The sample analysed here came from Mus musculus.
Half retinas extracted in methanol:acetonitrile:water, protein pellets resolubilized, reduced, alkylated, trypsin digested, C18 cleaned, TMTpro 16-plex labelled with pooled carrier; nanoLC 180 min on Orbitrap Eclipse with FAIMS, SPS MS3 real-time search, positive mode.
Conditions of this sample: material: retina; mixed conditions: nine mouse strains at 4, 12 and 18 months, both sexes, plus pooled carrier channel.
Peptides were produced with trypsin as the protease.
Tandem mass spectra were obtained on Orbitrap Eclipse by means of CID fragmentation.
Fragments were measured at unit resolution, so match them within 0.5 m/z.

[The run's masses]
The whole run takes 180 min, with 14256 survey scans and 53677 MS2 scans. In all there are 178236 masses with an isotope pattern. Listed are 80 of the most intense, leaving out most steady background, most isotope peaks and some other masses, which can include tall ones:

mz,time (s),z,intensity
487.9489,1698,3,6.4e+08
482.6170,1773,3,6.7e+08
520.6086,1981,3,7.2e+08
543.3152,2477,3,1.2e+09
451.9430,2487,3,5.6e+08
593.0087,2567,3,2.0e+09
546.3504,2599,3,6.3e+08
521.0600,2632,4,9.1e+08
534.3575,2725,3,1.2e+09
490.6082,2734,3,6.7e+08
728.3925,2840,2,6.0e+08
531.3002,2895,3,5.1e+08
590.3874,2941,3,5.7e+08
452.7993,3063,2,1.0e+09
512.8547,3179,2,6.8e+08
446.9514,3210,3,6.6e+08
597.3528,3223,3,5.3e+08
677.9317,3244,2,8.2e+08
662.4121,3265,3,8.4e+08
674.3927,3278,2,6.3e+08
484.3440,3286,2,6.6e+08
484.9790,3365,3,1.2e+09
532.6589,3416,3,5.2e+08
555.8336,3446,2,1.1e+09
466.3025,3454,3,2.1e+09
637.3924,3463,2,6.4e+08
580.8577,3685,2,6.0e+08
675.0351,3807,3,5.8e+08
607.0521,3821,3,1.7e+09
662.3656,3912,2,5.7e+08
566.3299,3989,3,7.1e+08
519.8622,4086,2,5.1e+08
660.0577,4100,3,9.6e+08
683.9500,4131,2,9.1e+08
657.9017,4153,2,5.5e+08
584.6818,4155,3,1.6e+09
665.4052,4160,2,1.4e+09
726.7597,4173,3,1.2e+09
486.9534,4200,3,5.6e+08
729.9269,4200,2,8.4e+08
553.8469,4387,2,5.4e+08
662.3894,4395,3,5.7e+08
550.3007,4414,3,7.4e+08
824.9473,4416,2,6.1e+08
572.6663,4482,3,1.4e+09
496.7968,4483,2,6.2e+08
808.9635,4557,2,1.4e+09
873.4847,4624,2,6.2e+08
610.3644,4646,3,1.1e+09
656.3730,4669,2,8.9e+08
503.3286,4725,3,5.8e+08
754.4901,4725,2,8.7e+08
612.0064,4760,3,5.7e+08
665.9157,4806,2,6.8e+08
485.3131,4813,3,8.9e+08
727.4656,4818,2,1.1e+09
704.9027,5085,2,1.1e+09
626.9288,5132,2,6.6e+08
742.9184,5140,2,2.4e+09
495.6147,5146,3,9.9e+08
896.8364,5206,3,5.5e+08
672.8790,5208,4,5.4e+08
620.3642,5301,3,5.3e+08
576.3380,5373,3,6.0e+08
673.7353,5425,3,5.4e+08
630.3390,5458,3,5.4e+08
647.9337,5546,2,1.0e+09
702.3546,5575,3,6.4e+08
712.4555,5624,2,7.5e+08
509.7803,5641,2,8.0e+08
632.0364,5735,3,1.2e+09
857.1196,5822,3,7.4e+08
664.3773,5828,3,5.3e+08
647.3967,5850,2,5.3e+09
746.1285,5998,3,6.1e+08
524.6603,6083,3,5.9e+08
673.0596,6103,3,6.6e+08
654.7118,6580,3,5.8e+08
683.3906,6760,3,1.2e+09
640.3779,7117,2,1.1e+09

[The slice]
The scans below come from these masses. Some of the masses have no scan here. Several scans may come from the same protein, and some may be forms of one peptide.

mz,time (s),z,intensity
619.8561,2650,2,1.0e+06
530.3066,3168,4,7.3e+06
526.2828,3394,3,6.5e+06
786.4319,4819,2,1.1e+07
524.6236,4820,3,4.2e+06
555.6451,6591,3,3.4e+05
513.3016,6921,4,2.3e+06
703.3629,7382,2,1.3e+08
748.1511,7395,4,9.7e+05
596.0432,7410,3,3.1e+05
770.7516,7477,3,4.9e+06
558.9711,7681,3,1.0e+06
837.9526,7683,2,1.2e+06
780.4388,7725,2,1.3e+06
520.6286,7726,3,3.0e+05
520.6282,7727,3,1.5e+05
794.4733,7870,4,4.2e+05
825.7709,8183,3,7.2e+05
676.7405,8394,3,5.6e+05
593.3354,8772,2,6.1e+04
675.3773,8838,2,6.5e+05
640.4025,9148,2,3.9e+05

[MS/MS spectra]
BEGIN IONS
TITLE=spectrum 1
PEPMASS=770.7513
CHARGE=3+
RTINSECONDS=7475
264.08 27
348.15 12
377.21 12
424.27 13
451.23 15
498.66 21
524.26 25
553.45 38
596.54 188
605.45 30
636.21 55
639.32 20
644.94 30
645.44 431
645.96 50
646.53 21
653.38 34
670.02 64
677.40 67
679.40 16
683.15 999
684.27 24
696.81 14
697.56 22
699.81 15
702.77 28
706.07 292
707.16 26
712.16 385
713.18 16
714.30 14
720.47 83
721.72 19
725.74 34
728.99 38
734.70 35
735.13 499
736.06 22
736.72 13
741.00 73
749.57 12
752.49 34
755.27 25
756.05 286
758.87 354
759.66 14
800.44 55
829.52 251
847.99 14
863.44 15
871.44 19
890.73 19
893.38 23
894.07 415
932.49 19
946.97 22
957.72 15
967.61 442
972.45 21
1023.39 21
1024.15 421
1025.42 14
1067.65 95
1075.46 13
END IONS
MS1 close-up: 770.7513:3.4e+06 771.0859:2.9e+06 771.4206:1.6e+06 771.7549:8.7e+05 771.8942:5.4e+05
Ion assignments:
- 264.08: y3
- 524.26: y5
- 653.38: y6
- 800.44: y7
- 972.45: y9
- 946.97: y14²⁺
- 605.45: b5²⁺
- 670.02: b6²⁺
- 720.47: b7²⁺
- 756.05: b8²⁺
- 829.52: b9²⁺
- 894.07: b10²⁺
- 967.61: b11²⁺
- 1024.15: b12²⁺
- 1067.65: b13²⁺
- 596.54: b5-H2O²⁺
Sequence: [+304.2071]-LTEEK[+304.2071]ETAFEFLSSA (confidence 0.99)
Source protein: Malate dehydrogenase, cytoplasmic (Mdh1, P14152)

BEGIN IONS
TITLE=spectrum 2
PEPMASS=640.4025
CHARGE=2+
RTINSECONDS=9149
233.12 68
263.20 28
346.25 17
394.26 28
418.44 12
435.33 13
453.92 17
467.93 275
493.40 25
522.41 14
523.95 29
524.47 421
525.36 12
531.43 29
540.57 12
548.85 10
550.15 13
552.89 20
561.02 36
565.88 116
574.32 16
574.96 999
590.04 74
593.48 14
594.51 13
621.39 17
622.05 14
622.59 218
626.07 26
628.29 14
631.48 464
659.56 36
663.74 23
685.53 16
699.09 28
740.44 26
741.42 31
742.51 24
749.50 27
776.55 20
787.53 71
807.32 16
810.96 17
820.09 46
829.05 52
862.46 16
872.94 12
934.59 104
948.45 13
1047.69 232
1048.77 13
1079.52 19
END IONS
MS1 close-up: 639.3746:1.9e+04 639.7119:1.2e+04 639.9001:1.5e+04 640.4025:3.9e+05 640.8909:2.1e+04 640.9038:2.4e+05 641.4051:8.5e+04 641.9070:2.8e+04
Ion assignments:
- 233.12: y2
- 346.25: y3
- 493.40: y4
- 749.50: y6
- 531.43: b2
- 659.56: b3
- 787.53: b4
- 934.59: b5
- 1047.69: b6
- 1048.77: b6 isotope
Sequence: [+304.2071]-LIQQFLTL (confidence 0.99)
Source protein: Phosphatidate cytidylyltransferase 2 (Cds2, Q99L43)

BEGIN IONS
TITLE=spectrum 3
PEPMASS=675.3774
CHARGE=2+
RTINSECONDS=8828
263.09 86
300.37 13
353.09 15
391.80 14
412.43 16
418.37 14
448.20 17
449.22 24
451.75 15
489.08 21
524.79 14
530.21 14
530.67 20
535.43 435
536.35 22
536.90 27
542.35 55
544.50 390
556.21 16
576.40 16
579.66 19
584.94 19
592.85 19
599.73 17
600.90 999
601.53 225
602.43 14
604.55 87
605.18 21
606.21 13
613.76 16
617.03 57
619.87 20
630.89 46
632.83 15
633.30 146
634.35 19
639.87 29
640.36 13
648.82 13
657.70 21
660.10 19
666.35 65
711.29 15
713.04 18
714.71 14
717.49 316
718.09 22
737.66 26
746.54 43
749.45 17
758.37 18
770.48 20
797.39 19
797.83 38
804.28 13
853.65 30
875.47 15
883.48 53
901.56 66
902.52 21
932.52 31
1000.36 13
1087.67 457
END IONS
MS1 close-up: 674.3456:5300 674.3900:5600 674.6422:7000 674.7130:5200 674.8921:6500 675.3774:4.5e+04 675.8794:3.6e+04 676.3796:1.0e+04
Ion assignments:
- 263.09: y2
- 449.22: y3
- 633.30: y5
- 746.54: y6
- 932.52: y8
- 604.55: b3
- 717.49: b4
- 901.56: b6
- 1087.67: b7
- 883.48: b6-H2O
- 666.35: prec-H2O²⁺
- 634.35: y5 isotope
- 902.52: b6 isotope
Sequence: [+304.2071]-LGELPSWIM (confidence 0.99)
Source protein: ATP synthase F(0) complex subunit f, mitochondrial (Atp5mf, P56135)

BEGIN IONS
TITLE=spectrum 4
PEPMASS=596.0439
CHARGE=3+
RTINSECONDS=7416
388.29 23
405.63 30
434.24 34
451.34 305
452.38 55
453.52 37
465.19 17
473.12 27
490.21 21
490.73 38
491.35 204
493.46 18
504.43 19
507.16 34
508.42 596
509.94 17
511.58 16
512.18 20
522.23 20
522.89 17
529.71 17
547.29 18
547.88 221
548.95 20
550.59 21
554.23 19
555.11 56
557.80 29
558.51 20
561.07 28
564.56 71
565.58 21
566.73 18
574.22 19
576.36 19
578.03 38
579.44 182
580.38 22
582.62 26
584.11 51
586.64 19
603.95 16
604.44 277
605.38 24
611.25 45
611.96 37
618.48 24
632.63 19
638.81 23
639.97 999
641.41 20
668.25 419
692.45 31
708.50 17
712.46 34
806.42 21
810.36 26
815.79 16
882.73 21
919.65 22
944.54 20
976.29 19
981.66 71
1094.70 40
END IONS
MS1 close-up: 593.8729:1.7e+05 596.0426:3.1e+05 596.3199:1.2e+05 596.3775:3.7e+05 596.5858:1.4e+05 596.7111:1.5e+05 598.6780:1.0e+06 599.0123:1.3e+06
Ion assignments:
- 451.34: y1
- 508.42: y2
- 579.44: y3
- 692.45: y4
- 981.66: b6
- 1094.70: b7
- 547.88: b7²⁺
- 604.44: b8²⁺
- 639.97: b9²⁺
- 668.25: b10²⁺
- 491.35: b6²⁺ or y2-NH3
- 452.38: y1 isotope
- 580.38: y3 isotope
Sequence: [+304.2071]-LGYPFVIIAGK[+304.2071] (confidence 0.99)
Source protein: Probable proline--tRNA ligase, mitochondrial (Pars2, Q8CFI5)

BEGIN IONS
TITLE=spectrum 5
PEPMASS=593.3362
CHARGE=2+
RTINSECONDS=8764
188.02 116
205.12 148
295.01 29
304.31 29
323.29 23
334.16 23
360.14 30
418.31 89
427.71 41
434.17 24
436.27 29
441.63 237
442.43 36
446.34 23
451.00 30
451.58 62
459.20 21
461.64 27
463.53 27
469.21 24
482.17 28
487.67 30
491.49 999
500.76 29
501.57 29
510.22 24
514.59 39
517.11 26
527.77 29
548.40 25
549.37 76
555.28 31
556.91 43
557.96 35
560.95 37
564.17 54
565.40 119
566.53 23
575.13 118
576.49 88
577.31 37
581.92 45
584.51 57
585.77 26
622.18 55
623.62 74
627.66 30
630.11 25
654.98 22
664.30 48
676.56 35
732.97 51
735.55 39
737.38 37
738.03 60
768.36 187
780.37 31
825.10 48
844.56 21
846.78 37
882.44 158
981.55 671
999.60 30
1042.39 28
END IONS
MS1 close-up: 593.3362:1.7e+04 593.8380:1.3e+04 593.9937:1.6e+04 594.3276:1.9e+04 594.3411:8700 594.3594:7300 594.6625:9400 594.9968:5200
Ion assignments:
- 205.12: y1
- 564.17: y4
- 768.36: y6
- 418.31: b1
- 565.40: b2
- 882.44: b5
- 981.55: b6
- 188.02: y1-NH3
- 566.53: b2 isotope
Sequence: [+304.2071]-LFGPYVW (confidence 0.95)
Source protein: Aminopeptidase B (Rnpep, Q8VCT3)

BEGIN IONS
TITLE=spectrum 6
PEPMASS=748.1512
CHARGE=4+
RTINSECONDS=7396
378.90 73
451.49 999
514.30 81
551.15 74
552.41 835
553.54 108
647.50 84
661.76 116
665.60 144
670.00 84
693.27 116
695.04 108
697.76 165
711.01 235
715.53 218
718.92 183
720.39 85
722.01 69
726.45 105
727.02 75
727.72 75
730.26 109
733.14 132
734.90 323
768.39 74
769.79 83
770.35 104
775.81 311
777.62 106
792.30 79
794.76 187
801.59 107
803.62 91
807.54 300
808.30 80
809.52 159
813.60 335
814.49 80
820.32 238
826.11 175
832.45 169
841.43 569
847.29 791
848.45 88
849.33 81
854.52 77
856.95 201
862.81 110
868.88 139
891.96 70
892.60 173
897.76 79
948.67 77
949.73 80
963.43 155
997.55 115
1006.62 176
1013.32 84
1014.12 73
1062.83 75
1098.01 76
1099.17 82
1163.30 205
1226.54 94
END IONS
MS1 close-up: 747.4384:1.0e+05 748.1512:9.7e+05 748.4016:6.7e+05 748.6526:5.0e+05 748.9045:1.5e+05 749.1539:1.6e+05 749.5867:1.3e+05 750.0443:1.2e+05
Ion assignments:
- 451.49: y1
- 552.41: y2
- 665.60: y3
- 794.76: y4
- 720.39: y14³⁺
- 807.54: y16³⁺
- 514.30: b5
- 832.45: b8
- 718.92: b11²⁺
- 856.95: b13²⁺
- 892.60: b14²⁺
- 1006.62: b16²⁺
- 1163.30: b19²⁺
- 647.50: y3-H2O
- 777.62: y11²⁺ or y4-NH3
- 553.54: y2 isotope
Sequence: [+42.0106]-AANSQGNFDGK[+304.2071]FEALDLAELTK[+304.2071] (confidence 0.99)
Source protein: FUN14 domain-containing protein 2 (Fundc2, Q9D6K8)

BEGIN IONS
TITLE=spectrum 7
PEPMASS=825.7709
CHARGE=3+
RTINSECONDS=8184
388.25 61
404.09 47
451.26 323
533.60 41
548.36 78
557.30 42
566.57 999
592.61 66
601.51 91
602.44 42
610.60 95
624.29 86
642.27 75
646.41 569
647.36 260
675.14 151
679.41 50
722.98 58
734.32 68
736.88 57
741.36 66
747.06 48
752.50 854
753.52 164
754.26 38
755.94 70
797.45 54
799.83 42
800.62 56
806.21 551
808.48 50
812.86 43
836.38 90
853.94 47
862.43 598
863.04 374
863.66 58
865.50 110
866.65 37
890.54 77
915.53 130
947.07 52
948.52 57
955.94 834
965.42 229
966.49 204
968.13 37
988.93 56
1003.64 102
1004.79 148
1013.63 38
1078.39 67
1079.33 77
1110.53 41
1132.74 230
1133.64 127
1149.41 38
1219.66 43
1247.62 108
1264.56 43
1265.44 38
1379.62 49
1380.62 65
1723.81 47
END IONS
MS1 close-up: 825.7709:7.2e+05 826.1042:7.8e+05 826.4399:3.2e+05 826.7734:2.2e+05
Ion assignments:
- 451.26: y1
- 566.57: y2
- 752.50: y3
- 865.50: y4
- 736.88: y9²⁺
- 915.53: y12²⁺
- 646.41: b3
- 1003.64: b6
- 1132.74: b7
- 1219.66: b8
- 610.60: b8²⁺
- 741.36: b10²⁺
- 806.21: b11²⁺
- 1723.81: b12
- 862.43: b12²⁺
- 955.94: b13²⁺
- 548.36: y2-H2O
- 601.51: b8-H2O²⁺
- 675.14: b9-H2O²⁺
- 647.36: b3 isotope
- 753.52: y3 isotope
- 866.65: y4 isotope
- 1133.64: b7 isotope
Sequence: [+304.2071]-LDLPPYESFDELWDK[+304.2071] (confidence 0.99)
Source protein: E3 ubiquitin-protein ligase NEDD4 (Nedd4, P46935)

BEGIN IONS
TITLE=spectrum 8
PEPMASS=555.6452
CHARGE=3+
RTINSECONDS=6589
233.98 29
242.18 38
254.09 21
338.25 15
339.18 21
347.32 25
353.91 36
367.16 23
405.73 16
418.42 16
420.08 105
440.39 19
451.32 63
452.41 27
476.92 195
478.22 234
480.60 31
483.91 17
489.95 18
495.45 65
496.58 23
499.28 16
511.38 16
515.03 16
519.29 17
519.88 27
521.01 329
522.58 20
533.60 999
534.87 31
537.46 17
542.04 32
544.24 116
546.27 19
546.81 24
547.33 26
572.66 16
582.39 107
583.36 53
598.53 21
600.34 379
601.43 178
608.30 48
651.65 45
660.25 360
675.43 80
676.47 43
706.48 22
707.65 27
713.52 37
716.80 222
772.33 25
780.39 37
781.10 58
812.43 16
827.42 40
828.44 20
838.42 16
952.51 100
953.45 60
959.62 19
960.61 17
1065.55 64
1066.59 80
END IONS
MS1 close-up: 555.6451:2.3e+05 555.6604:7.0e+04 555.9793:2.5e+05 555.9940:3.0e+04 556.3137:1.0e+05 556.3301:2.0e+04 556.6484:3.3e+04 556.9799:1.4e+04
Ion assignments:
- 347.32: y3
- 600.34: y6
- 713.52: y7
- 827.42: y8
- 675.43: b3
- 838.42: b4
- 420.08: b4²⁺
- 952.51: b5
- 476.92: b5²⁺
- 1065.55: b6
- 533.60: b6²⁺
- 660.25: b9²⁺
- 716.80: b10²⁺
- 601.43: y6 isotope
- 676.47: b3 isotope
- 828.44: y8 isotope
- 953.45: b5 isotope
Sequence: [+304.2071]-LQEYNIPGVIQS (confidence 0.90)
Source protein: Phosphatidate cytidylyltransferase 2 (Cds2, Q99L43)

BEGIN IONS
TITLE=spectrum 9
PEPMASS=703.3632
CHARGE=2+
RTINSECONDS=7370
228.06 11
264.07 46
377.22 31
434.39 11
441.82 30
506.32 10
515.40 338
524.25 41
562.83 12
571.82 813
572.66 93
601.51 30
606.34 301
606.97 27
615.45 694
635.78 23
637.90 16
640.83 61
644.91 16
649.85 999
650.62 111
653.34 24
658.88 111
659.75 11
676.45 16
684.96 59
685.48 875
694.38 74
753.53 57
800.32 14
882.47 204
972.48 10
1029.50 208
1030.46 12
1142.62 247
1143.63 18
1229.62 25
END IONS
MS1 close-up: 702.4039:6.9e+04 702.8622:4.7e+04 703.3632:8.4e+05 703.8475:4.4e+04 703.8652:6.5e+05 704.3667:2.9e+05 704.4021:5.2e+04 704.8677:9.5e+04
Relative to scan 1, this peptide measures about 904.52 Da lighter. The peaks in common include scan 1's y3, y5 and y6.
Ion assignments:
- 264.07: y3
- 377.22: y4
- 524.25: y5
- 653.34: y6
- 606.34: b3
- 753.53: b4
- 882.47: b5
- 1029.50: b6
- 1142.62: b7
- 1229.62: b8
- 694.38: prec-H2O²⁺
- 1030.46: b6 isotope
- 1143.63: b7 isotope
Sequence: [+304.2071]-ETAFEFLSSA (confidence 0.99)
Source protein: Malate dehydrogenase, cytoplasmic (Mdh1, P14152)

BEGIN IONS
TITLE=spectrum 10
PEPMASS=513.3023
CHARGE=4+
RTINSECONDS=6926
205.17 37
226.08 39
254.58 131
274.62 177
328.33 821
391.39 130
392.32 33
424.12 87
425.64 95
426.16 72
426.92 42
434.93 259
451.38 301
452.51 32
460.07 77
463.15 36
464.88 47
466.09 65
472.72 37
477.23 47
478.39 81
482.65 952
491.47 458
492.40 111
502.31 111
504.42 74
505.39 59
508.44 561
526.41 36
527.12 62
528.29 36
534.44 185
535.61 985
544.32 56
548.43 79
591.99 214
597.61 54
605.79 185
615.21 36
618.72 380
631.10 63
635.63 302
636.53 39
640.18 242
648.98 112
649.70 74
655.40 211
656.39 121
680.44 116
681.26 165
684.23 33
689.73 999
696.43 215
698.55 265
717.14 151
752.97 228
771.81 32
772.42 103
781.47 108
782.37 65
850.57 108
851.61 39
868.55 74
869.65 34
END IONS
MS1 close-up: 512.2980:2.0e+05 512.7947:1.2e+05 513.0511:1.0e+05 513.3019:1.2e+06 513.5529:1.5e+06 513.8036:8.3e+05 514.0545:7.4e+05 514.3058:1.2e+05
Ion assignments:
- 451.38: y1
- 508.44: y2
- 655.40: y3
- 328.33: y3²⁺
- 535.61: y8²⁺
- 591.99: y9²⁺
- 635.63: y10²⁺
- 717.14: y11²⁺
- 618.72: b3
- 781.47: b4
- 868.55: b5
- 605.79: b9²⁺
- 648.98: b10²⁺
- 698.55: b11²⁺
- 772.42: b12²⁺
- 850.57: b5-H2O
- 640.18: b10-H2O²⁺
- 689.73: b11-H2O²⁺
- 491.47: b6²⁺ or y2-NH3
- 452.51: y1 isotope
- 782.37: b4 isotope
- 851.61: b5-H2O isotope
- 869.65: b5 isotope
Sequence: [+304.2071]-SLLYSIGNGSVFGK[+304.2071] (confidence 0.98)
Source protein: Malate dehydrogenase, cytoplasmic (Mdh1, P14152)

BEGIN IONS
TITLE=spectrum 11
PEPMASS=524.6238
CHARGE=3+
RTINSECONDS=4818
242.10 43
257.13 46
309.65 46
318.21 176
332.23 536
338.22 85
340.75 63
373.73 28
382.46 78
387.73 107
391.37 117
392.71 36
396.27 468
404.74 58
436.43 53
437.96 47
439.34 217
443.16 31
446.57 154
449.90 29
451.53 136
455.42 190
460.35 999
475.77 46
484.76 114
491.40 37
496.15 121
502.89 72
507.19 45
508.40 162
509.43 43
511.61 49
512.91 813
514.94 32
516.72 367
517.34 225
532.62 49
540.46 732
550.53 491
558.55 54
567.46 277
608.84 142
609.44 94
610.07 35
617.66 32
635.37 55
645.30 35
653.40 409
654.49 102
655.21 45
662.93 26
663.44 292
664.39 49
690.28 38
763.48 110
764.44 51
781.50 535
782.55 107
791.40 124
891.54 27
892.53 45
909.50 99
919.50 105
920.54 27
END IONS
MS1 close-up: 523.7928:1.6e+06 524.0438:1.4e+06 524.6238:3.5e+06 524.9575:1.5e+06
Ion assignments:
- 338.22: y2
- 439.34: y3
- 540.46: y4
- 653.40: y5
- 781.50: y6
- 391.37: y6²⁺
- 909.50: y7
- 455.42: y7²⁺
- 436.43: b1
- 663.44: b3
- 332.23: b3²⁺
- 791.40: b4
- 396.27: b4²⁺
- 919.50: b5
- 460.35: b5²⁺
- 516.72: b6²⁺
- 567.46: b7²⁺
- 318.21: y5-H2O²⁺
- 892.53: y7-NH3
- 451.53: b5-H2O²⁺
- 763.48: a4 or y6-H2O
- 654.49: y5 isotope
- 664.39: b3 isotope
- 782.55: y6 isotope
- 920.54: b5 isotope
Sequence: [+304.2071]-MNIQQLTTYR (confidence 0.99)
Source protein: Calretinin (Calb2, Q08331)

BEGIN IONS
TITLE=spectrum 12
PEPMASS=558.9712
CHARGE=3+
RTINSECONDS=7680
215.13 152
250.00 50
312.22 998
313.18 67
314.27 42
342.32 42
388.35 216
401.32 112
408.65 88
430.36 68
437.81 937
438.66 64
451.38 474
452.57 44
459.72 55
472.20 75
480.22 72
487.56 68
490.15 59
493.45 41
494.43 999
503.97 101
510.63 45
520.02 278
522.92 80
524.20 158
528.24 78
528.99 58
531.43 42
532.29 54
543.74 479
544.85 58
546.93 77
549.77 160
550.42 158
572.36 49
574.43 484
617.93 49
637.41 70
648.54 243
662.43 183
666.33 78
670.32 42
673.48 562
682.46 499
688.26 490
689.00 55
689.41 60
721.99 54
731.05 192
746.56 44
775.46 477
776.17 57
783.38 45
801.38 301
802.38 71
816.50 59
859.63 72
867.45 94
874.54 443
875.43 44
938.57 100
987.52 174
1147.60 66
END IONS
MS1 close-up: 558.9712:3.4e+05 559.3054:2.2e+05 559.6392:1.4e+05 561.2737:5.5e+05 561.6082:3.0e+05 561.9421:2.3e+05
Ion assignments:
- 215.13: y2
- 312.22: y3
- 528.24: y5
- 688.26: y6
- 801.38: y7
- 662.43: b3
- 775.46: b4
- 388.35: b4²⁺
- 874.54: b5
- 437.81: b5²⁺
- 987.52: b6
- 494.43: b6²⁺
- 1147.60: b7
- 574.43: b7²⁺
- 617.93: b8²⁺
- 682.46: b9²⁺
- 731.05: b10²⁺
- 670.32: y6-H2O
- 783.38: y7-H2O
- 673.48: b9-H2O²⁺
- 721.99: b10-H2O²⁺
- 802.38: y7 isotope
- 875.43: b5 isotope
Sequence: [+304.2071]-DLEIVLC[+57.0215]SEPPV (confidence 0.99)
Source protein: Calretinin (Calb2, Q08331)

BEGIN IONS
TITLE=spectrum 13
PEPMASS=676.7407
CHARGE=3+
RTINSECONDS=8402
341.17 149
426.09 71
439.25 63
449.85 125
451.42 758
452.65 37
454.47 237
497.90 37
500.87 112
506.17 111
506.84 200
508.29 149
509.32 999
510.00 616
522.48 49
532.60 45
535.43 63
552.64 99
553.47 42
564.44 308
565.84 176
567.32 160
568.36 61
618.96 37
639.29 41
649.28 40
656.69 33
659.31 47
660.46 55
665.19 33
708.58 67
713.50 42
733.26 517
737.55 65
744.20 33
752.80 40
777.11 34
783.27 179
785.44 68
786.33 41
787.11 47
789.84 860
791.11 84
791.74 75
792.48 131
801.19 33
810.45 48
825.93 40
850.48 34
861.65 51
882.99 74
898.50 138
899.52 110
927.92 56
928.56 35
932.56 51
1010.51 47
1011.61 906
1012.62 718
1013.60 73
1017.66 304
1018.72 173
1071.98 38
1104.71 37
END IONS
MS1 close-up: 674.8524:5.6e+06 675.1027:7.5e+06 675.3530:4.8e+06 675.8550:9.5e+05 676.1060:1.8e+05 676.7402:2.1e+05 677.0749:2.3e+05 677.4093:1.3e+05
Ion assignments:
- 451.42: y1
- 564.44: y2
- 792.48: y4
- 1017.66: y6
- 565.84: y7²⁺
- 785.44: b4
- 898.50: b5
- 449.85: b5²⁺
- 1011.61: b6
- 506.17: b6²⁺
- 618.96: b8²⁺
- 733.26: b10²⁺
- 789.84: b11²⁺
- 660.46: y3-NH3
- 509.32: b2 or y6²⁺
- 786.33: b4 isotope
- 1012.62: b6 isotope
- 1018.72: y6 isotope
Sequence: [+304.2071]-GFFELIPQDLIK[+304.2071] (confidence 0.99)
Source protein: E3 ubiquitin-protein ligase NEDD4 (Nedd4, P46935)

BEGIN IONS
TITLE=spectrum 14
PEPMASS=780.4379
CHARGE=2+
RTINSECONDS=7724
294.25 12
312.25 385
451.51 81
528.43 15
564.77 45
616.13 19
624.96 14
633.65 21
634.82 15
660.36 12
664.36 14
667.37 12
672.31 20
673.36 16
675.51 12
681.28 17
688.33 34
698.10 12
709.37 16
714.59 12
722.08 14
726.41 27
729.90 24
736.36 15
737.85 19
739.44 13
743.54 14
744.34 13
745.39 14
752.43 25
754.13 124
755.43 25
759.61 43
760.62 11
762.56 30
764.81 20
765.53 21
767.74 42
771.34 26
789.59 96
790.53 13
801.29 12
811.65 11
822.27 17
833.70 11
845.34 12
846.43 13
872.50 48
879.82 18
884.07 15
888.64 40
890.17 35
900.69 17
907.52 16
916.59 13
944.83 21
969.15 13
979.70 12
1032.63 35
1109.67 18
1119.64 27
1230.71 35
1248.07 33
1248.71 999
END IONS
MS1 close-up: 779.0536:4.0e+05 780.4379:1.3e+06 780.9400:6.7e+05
Relative to scan 12, this peptide measures about 115.03 Da lighter. The peaks in common include scan 12's y3 and y6. Shifted by that mass: scan 12's b5 to 759.61 (b4 here), b6 to 872.50 (b5 here), b7 to 1032.63 (b6 here).
Ion assignments:
- 312.25: y3
- 688.33: y6
- 759.61: b4
- 872.50: b5
- 1032.63: b6
- 1119.64: b7
- 1248.71: b8
- 1230.71: b8-H2O
- 760.62: b4 isotope
Sequence: [+304.2071]-LEIVLC[+57.0215]SEPPV (confidence 0.99)
Source protein: Calretinin (Calb2, Q08331)

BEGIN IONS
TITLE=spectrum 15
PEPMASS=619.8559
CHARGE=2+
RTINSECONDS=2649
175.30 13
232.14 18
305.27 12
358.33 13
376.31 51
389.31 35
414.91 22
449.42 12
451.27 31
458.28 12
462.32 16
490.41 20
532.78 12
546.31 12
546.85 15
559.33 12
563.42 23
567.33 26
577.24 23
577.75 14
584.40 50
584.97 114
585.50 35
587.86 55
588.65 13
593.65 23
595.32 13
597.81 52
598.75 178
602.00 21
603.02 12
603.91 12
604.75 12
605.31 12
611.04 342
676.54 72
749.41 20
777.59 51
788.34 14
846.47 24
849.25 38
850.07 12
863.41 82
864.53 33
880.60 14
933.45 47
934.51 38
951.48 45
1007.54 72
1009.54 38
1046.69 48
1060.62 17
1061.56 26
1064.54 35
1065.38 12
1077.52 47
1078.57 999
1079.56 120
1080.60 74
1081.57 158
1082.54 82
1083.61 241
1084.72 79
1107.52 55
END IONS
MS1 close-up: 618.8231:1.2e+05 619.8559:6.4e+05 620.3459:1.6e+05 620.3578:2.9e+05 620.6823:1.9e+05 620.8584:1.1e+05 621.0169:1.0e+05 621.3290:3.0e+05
Ion assignments:
- 563.42: y5
- 863.41: y8
- 376.31: b1
- 577.24: b3
- 676.54: b4
- 777.59: b5
- 951.48: b7
- 1064.54: b8
- 933.45: b7-H2O
- 1046.69: b8-H2O
- 611.04: prec-H2O²⁺
- 1065.38: b8 isotope
Sequence: [+304.2071]-ANSVTSSLR (confidence 0.99)
Source protein: eIF5-mimic protein 1 (Bzw2, Q91VK1)

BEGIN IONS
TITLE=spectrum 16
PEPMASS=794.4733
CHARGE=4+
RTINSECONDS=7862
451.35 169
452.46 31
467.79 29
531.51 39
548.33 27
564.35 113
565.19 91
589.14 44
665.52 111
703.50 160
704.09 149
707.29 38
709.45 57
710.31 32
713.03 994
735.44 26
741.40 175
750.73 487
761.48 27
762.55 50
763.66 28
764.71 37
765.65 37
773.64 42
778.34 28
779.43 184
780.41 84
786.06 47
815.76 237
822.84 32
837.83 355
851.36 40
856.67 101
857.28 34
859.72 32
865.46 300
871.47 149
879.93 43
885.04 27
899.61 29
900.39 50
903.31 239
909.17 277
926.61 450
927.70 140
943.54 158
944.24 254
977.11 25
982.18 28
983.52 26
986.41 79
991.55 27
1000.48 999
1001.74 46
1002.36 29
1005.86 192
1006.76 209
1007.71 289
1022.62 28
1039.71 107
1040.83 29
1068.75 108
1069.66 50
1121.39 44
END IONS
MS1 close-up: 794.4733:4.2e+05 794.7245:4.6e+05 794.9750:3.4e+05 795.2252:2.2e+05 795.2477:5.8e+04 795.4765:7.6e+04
Ion assignments:
- 451.35: y1
- 564.35: y2
- 665.52: y3
- 779.43: y4
- 926.61: y5
- 1039.71: y6
- 773.64: y10²⁺
- 531.51: b2
- 815.76: b11²⁺
- 943.54: b13²⁺
- 1000.48: b14²⁺
- 1068.75: b15²⁺
- 713.03: b15³⁺
- 750.73: b16³⁺
- 837.83: b18³⁺
- 909.17: b20³⁺
- 761.48: y4-H2O
- 762.55: y4-NH3
- 1022.62: y6-NH3
- 452.46: y1 isotope
- 763.66: y4-NH3 isotope
- 780.41: y4 isotope
- 927.70: y5 isotope
- 1040.83: y6 isotope
Sequence: [+304.2071]-LIQQFLTLRPDQQLHIFNTLK[+304.2071] (confidence 0.99)
Source protein: Phosphatidate cytidylyltransferase 2 (Cds2, Q99L43)

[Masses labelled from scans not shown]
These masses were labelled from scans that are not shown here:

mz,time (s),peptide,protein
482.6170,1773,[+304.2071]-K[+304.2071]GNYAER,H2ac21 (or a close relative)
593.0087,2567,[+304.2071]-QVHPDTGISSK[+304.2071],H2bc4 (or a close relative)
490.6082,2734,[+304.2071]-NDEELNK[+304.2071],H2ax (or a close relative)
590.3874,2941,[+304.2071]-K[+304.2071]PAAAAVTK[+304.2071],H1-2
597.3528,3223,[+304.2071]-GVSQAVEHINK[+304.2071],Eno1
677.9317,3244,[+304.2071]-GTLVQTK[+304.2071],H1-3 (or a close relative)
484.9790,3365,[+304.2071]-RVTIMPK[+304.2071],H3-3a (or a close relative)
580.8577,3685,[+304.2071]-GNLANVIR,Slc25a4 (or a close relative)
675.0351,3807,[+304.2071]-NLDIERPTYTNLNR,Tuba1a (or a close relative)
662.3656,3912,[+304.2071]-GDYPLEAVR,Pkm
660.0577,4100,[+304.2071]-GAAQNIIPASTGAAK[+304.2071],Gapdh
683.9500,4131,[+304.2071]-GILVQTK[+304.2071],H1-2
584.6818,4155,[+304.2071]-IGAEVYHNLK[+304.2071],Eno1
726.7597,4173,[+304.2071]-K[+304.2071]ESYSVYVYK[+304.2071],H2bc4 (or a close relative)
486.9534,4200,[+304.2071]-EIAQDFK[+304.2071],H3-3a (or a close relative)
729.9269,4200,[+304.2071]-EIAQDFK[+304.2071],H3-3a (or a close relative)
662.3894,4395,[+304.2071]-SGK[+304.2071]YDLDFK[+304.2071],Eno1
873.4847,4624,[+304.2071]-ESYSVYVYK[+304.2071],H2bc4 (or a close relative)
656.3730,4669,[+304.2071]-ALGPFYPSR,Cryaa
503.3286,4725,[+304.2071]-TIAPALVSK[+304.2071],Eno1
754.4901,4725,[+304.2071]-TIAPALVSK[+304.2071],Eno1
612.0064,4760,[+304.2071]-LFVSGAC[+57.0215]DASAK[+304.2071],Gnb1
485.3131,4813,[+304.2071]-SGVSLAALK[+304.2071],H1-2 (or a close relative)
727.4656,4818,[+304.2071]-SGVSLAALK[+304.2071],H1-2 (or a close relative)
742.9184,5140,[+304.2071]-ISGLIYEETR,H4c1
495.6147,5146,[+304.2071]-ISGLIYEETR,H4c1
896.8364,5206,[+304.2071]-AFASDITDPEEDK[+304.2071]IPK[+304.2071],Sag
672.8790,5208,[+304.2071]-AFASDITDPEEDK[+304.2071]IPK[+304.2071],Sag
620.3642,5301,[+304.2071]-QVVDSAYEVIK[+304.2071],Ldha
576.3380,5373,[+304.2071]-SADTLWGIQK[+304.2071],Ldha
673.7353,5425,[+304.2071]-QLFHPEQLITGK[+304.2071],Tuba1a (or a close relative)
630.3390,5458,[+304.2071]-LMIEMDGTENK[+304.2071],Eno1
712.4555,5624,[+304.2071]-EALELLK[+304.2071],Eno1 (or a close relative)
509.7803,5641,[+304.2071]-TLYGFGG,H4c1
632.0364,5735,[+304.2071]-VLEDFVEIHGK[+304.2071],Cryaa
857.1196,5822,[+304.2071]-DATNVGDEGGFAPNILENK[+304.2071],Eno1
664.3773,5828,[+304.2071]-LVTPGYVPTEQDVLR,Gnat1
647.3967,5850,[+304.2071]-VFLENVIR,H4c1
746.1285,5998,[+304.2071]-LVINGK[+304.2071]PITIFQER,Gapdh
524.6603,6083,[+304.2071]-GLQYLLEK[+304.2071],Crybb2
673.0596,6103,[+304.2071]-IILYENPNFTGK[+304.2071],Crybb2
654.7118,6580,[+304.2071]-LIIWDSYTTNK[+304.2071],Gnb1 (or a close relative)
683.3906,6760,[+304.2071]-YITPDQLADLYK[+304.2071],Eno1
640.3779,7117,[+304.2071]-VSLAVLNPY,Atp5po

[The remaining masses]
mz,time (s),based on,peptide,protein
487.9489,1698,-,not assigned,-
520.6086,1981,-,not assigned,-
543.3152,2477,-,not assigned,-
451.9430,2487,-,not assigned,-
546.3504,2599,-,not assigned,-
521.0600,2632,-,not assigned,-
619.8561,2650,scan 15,[+304.2071]-ANSVTSSLR,Bzw2
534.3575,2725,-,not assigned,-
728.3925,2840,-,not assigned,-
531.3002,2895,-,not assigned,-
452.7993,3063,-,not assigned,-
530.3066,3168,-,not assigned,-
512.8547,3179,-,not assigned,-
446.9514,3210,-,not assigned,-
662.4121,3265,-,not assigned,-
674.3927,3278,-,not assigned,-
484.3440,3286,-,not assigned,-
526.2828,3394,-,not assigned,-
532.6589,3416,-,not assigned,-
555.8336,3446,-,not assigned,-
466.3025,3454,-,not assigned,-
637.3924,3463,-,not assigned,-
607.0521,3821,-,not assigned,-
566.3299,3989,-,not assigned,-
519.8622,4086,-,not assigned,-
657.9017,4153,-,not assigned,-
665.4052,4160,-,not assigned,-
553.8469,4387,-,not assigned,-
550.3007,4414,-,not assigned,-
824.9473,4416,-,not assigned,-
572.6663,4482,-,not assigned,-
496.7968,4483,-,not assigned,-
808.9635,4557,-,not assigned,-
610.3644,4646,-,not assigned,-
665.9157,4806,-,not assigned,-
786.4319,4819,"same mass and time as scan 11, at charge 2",[+304.2071]-MNIQQLTTYR,Calb2
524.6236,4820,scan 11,[+304.2071]-MNIQQLTTYR,Calb2
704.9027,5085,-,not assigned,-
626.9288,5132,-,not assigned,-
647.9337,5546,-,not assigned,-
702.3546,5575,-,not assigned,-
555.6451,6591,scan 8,[+304.2071]-LQEYNIPGVIQS,Cds2
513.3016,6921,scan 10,[+304.2071]-SLLYSIGNGSVFGK[+304.2071],Mdh1
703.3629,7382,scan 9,[+304.2071]-ETAFEFLSSA,Mdh1
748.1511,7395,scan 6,[+42.0106]-AANSQGNFDGK[+304.2071]FEALDLAELTK[+304.2071],Fundc2
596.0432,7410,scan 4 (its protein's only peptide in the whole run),[+304.2071]-LGYPFVIIAGK[+304.2071],Pars2 (rests on one peptide)
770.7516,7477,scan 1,[+304.2071]-LTEEK[+304.2071]ETAFEFLSSA,Mdh1
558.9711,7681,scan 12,[+304.2071]-DLEIVLC[+57.0215]SEPPV,Calb2
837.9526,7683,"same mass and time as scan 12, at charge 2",[+304.2071]-DLEIVLC[+57.0215]SEPPV,Calb2
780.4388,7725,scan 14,[+304.2071]-LEIVLC[+57.0215]SEPPV,Calb2
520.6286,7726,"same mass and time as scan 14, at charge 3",[+304.2071]-LEIVLC[+57.0215]SEPPV,Calb2
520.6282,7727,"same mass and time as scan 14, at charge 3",[+304.2071]-LEIVLC[+57.0215]SEPPV,Calb2
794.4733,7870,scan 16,[+304.2071]-LIQQFLTLRPDQQLHIFNTLK[+304.2071],Cds2
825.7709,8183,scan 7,[+304.2071]-LDLPPYESFDELWDK[+304.2071],Nedd4
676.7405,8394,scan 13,[+304.2071]-GFFELIPQDLIK[+304.2071],Nedd4
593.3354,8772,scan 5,[+304.2071]-LFGPYVW,Rnpep
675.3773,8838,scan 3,[+304.2071]-LGELPSWIM,Atp5mf
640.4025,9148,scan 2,[+304.2071]-LIQQFLTL,Cds2

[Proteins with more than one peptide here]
- Scans 1, 9 and 10: 3 peptides of Malate dehydrogenase, cytoplasmic (Mdh1, P14152). These scans cover residues 19-32 and 320-334 of its 334 residues.
- Scans 2, 8 and 16: 3 peptides of Phosphatidate cytidylyltransferase 2 (Cds2, Q99L43). These scans cover residues 311-322 and 408-428 of its 444 residues.
- Scans 7 and 13: 2 peptides of E3 ubiquitin-protein ligase NEDD4 (Nedd4, P46935). These scans cover residues 742-753 and 858-872 of its 887 residues.
- Scans 11, 12 and 14: 3 peptides of Calretinin (Calb2, Q08331). These scans cover residues 235-244 and 260-271 of its 271 residues.